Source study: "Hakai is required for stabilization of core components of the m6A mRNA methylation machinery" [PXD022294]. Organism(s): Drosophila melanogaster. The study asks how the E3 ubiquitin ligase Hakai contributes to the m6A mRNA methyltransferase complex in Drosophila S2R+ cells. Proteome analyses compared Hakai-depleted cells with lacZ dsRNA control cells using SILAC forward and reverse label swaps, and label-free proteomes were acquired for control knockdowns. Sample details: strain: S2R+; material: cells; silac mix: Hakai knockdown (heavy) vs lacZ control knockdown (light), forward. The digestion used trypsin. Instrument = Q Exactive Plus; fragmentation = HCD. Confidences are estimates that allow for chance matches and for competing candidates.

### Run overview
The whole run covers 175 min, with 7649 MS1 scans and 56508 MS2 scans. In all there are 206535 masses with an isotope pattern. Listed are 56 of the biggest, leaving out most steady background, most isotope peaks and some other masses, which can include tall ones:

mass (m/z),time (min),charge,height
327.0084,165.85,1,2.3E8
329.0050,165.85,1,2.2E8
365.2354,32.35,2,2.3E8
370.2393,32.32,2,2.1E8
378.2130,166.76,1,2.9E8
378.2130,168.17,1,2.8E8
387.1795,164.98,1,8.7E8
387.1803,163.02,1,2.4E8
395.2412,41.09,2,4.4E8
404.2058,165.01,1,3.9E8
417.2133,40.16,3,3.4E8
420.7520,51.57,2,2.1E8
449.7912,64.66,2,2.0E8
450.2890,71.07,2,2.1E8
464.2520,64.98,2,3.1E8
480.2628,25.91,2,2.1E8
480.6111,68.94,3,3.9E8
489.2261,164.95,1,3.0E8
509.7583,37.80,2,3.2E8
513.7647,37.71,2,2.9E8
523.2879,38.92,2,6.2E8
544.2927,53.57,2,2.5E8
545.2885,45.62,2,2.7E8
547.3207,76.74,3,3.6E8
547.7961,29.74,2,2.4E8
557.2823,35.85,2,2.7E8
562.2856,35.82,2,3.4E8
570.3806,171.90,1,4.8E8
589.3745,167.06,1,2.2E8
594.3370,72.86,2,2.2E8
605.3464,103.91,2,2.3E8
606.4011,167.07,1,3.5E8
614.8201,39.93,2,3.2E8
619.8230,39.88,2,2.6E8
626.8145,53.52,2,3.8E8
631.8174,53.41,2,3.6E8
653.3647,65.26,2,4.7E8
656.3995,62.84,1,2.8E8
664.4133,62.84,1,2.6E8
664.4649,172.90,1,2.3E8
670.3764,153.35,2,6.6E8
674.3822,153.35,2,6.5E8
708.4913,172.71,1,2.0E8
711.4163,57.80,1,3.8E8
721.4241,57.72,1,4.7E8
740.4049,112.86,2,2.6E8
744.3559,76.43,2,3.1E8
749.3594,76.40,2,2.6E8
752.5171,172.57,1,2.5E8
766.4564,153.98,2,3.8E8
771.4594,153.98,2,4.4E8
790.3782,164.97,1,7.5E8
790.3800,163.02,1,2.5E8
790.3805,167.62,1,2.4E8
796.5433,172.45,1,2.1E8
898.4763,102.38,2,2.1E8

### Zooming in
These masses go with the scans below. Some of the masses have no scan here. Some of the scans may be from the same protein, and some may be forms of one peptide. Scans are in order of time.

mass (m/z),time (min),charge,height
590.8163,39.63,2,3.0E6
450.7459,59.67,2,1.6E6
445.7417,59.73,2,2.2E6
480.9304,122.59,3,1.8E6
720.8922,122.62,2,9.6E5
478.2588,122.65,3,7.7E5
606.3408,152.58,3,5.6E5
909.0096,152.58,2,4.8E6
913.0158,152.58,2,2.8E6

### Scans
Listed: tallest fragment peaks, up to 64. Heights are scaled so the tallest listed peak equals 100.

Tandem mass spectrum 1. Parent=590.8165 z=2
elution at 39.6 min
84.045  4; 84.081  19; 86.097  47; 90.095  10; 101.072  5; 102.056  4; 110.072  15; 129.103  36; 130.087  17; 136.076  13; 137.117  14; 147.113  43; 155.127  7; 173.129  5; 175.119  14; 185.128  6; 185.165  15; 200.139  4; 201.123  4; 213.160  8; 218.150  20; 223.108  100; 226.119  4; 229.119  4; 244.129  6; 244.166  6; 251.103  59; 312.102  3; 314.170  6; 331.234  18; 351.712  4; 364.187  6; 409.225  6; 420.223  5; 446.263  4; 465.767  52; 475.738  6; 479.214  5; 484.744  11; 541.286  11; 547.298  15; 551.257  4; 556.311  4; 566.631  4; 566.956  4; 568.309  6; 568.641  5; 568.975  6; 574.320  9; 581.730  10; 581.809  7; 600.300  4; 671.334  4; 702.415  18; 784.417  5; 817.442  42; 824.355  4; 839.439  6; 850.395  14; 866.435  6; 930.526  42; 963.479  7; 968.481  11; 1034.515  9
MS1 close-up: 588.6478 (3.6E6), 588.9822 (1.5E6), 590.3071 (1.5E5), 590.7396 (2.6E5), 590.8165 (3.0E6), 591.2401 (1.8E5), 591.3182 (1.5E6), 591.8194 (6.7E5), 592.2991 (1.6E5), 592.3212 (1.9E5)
Assigned peaks: 223.108 a2, 251.103 b2, 465.767 y8++, 86.097 imm(L/I), 147.113 y1, 930.526 y8, 817.442 y7, 129.103 y1-H2O, 218.150 y2, 84.081 imm(K-NH3), 702.415 y6, 331.234 y3, 130.087 y1-NH3, 547.298 y9++, 850.395 b7, 136.076 imm(Y), 1034.515 b9, 574.320 y5, 581.809 precursor-H2O++, 963.479 b8, 364.187 b3, 409.225 y7++, 185.128 int(LA), 244.129 int(DK), 101.072 imm(Q), 479.214 b4, 201.123 y2-NH3, 84.045 imm(Q-NH3), 351.712 y6++, 446.263 y4, 556.311 y5-H2O, 200.139 y2-H2O, 229.119 int(LD)
Best hit: SYLDKQDLAK (99%)

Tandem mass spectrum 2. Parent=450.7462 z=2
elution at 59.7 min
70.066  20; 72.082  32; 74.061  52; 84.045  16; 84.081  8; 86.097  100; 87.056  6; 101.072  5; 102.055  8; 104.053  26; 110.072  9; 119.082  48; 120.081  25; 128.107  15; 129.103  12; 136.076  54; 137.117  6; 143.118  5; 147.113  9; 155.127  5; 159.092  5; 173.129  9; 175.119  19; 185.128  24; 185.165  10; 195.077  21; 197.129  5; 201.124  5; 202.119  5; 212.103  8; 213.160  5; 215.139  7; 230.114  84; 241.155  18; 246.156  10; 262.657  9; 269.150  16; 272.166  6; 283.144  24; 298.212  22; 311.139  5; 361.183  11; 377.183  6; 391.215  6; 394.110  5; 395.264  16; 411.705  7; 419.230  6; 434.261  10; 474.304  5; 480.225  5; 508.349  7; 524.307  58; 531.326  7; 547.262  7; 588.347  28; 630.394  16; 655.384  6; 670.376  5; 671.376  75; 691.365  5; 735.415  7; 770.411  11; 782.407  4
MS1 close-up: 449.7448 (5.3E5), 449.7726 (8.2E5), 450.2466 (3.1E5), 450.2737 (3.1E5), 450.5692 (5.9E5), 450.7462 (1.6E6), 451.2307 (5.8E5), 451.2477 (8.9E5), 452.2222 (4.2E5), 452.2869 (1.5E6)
Assigned peaks: 86.097 imm(L/I), 230.114 b2, 671.376 y5, 524.307 y4, 74.061 a1, 120.081 imm(F), 185.128 y1, 298.212 y2, 70.066 imm(P), 84.045 imm(E-H2O), 262.657 y4++, 102.055 imm(E), 212.103 b2-H2O, 377.183 b3, 391.215 y6-H2O++, 101.072 imm(Q), 202.119 a2, 782.407 y6-NH3
Best hit: TQFPEIR(+10) (90%)

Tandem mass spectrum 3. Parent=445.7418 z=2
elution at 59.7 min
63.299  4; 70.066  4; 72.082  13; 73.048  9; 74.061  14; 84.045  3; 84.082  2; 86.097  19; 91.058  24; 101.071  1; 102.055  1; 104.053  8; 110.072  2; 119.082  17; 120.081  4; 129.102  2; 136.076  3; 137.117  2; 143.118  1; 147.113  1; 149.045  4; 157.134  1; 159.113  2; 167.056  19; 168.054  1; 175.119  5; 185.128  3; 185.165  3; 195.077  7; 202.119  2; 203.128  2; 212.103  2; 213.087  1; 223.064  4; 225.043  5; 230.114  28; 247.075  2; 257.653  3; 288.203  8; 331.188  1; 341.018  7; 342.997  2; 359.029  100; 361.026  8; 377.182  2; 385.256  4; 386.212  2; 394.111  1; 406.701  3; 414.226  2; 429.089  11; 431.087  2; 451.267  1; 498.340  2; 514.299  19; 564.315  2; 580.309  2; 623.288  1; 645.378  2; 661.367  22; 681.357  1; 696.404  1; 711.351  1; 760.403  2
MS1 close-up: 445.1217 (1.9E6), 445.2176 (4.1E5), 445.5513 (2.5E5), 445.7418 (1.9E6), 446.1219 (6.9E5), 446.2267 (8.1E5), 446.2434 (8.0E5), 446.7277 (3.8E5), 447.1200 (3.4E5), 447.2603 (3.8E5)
Relative to scan 2, the neutral mass is about 10.01 Da lighter. The peaks in common include that scan's b2 and b3. Shifted by that mass, divided by the ion's charge: that scan's y1 to 175.119, y2 to 288.203, y4 to 514.299, y4++ to 257.653, y5 to 661.367.
Assigned peaks: 230.114 b2, 661.367 y5, 86.097 imm(L/I), 514.299 y4, 74.061 a1, 288.203 y2, 175.119 y1, 70.066 imm(P), 120.081 imm(F), 84.045 imm(E-H2O), 257.653 y4++, 212.103 b2-H2O, 386.212 y6-H2O++, 377.182 b3, 202.119 a2, 102.055 imm(E), 331.188 y5++, 101.071 imm(Q), 213.087 b2-NH3
Best hit: TQFPEIR (90%)
Probable co-eluting peptide: MDM(ox)LPLR (2+), giving 247.075 b2, 385.256 y3, 394.111 b3, 498.340 y4, 645.378 y5, 760.403 y6

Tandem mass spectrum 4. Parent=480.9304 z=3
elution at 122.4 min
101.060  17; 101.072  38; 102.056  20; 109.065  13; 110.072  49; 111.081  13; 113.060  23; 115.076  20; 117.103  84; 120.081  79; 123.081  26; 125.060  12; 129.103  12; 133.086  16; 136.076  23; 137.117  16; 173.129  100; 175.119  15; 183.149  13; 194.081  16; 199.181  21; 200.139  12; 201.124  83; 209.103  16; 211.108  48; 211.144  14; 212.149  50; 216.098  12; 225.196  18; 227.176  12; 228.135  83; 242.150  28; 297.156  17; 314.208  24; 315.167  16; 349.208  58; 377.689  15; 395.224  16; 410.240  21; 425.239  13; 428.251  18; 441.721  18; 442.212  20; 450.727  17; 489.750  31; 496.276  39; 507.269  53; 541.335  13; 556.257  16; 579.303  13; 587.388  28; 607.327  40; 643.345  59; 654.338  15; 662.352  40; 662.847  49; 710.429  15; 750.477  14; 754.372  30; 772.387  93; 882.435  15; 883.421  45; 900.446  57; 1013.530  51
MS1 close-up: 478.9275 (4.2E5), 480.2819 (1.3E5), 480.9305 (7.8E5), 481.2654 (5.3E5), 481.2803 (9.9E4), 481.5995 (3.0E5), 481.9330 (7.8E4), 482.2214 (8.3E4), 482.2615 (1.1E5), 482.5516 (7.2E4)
Assigned peaks: 173.129 int(SL-CO), 772.387 y6, 228.135 b2, 201.124 int(SL), 120.081 imm(F), 643.345 y5, 349.208 y3, 900.446 y7, 507.269 y8++, 1013.530 y8, 212.149 y2, 110.072 imm(H), 662.847 y11-NH3++, 211.108 b2-NH3, 883.421 y7-NH3, 662.352 y11-H2O++, 607.327 y10++, 496.276 y4, 101.072 imm(Q), 754.372 y6-H2O, 242.150 int(LQ), 314.208 int(SLL), 410.240 b4-H2O, 199.181 int(LL-CO), 442.212 y7-NH3++, 102.056 imm(E), 441.721 y7-H2O++, 428.251 b4, 450.727 y7++, 297.156 b3-H2O, 137.117 y1-H2O, 315.167 b3, 377.689 y6-H2O++, 882.435 y7-H2O, 541.335 b5, 200.139 a2, 227.176 int(LL), 216.098 int(QS)
Best hit: VQSLLQEFFHGK(+8) (99%)

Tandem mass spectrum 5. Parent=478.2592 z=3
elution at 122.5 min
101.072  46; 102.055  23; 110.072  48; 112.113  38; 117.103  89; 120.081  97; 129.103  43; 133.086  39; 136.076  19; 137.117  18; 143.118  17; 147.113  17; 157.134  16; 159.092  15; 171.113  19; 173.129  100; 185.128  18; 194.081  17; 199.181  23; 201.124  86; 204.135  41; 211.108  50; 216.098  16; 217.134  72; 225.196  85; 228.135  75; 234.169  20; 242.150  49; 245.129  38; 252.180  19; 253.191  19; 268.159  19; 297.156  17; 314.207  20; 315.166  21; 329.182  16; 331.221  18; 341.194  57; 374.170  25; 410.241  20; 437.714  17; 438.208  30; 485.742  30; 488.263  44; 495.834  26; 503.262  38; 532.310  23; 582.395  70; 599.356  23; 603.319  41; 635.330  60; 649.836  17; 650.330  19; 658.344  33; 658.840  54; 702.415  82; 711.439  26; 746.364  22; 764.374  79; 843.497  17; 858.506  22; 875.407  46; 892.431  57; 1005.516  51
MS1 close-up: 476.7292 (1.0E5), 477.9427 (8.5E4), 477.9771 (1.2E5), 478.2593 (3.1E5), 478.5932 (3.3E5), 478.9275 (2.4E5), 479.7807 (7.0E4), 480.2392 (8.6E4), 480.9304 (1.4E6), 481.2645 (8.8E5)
Against scan 4, this peptide measures about 8.01 Da lighter. Shared peaks include scan 4's b2 and b3. Shifted by that mass: scan 4's y2 to 204.135, y3 to 341.194, y4 to 488.263, y5 to 635.330, y6 to 764.374.
Assigned peaks: 173.129 int(SL-CO), 120.081 imm(F), 201.124 int(SL), 764.374 y6, 228.135 b2, 635.330 y5, 341.194 y3, 892.431 y7, 658.840 y11-NH3++, 1005.516 y8, 211.108 b2-NH3, 242.150 int(LQ), 110.072 imm(H), 101.072 imm(Q), 875.407 y7-NH3, 488.263 y4, 129.103 y1-H2O, 204.135 y2, 603.319 y10++, 503.262 y8++, 658.344 y11-H2O++, 438.208 y7-NH3++, 102.055 imm(E), 746.364 y6-H2O, 315.166 b3, 410.241 b4-H2O, 314.207 int(SLL), 297.156 b3-H2O, 147.113 y1, 437.714 y7-H2O++, 329.182 int(QSL), 216.098 int(QS)
Best hit: VQSLLQEFFHGK (99%)

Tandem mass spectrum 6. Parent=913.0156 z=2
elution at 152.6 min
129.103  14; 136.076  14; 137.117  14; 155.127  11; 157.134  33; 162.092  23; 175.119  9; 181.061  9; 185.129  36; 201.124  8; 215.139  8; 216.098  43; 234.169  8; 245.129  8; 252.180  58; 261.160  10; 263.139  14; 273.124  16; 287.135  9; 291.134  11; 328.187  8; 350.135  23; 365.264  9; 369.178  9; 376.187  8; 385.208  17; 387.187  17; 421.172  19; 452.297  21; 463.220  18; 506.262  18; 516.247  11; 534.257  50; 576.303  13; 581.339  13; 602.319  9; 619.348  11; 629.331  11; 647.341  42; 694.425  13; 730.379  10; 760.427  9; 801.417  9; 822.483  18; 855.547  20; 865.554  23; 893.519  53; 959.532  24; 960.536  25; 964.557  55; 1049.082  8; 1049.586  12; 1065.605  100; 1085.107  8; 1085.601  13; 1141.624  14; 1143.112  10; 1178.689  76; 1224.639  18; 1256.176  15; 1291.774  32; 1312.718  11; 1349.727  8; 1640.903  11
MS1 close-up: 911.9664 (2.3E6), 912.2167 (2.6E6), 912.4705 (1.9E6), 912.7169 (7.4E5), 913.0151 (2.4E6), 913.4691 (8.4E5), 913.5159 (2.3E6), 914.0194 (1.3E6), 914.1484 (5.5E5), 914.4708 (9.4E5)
Assigned peaks: 1065.605 y10, 1178.689 y11, 252.180 y2, 964.557 y9, 893.519 y8, 534.257 b5, 647.341 b6, 185.129 b2, 157.134 a2, 1291.774 y12, 350.135 int(SDF), 452.297 y4, 463.220 int(ISDF), 822.483 y7, 506.262 a5, 387.187 b4, 137.117 y1-H2O, 581.339 y5, 694.425 y6, 619.348 a6, 516.247 b5-H2O, 629.331 b6-H2O, 155.127 y1, 1640.903 y15, 261.160 int(FL), 365.264 y3, 369.178 b4-H2O, 760.427 b7, 201.124 int(IS), 215.139 int(LT), 376.187 int(DFL), 234.169 y2-H2O
Best hit: AISDFLLTAAQLESLPK(+8) (99%)

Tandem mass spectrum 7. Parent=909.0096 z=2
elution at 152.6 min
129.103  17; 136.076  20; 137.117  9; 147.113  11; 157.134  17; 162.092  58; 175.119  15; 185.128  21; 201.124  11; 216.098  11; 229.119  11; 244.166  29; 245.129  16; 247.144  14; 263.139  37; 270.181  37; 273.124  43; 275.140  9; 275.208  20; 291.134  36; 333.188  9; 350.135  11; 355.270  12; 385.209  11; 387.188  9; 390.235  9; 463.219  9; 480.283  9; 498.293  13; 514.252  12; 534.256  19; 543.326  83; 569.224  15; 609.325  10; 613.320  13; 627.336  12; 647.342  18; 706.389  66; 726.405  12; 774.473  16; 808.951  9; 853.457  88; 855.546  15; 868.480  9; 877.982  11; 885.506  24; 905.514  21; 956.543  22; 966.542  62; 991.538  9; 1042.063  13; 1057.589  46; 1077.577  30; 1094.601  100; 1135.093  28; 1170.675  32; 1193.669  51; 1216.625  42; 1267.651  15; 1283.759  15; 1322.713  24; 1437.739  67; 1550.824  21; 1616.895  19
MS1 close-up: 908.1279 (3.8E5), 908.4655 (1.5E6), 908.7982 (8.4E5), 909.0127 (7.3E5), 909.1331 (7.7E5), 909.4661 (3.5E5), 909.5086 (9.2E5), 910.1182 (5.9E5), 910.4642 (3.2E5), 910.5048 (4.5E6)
Compared with scan 6, the neutral mass is about 8.01 Da lighter. The peaks in common include that scan's b2, b4, b5 and b6. Shifted by that mass: scan 6's y1 to 147.113, y2 to 244.166, y8 to 885.506, y9 to 956.543, y10 to 1057.589.
Assigned peaks: 1057.589 y10, 1170.675 y11, 244.166 y2, 885.506 y8, 956.543 y9, 185.128 b2, 534.256 b5, 647.342 b6, 129.103 y1-H2O, 157.134 a2, 1283.759 y12, 147.113 y1, 868.480 y8-NH3, 387.188 b4
Best hit: AISDFLLTAAQLESLPK (99%)

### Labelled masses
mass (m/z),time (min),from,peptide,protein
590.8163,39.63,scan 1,SYLDKQDLAK,ZnT49B
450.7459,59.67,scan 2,TQFPEIR(+10),ZnT49B
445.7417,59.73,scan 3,TQFPEIR,ZnT49B
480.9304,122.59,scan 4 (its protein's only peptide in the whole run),VQSLLQEFFHGK(+8),Hsp70Ba (or a close relative) (rests on one peptide)
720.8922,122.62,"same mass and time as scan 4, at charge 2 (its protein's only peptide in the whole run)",VQSLLQEFFHGK(+8),Hsp70Ba (or a close relative) (rests on one peptide)
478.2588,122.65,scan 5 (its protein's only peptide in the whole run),VQSLLQEFFHGK,Hsp70Ba (or a close relative) (rests on one peptide)
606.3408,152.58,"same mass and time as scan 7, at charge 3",AISDFLLTAAQLESLPK,ZnT49B
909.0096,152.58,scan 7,AISDFLLTAAQLESLPK,ZnT49B
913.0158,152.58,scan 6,AISDFLLTAAQLESLPK(+8),ZnT49B

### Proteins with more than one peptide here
- Scans 1, 2, 3, 6 and 7: 3 peptides of Proton-coupled zinc antiporter SLC30A9, mitochondrial (ZnT49B, A1Z935). These scans cover residues 223-239, 596-605 and 647-653 of its 660 residues.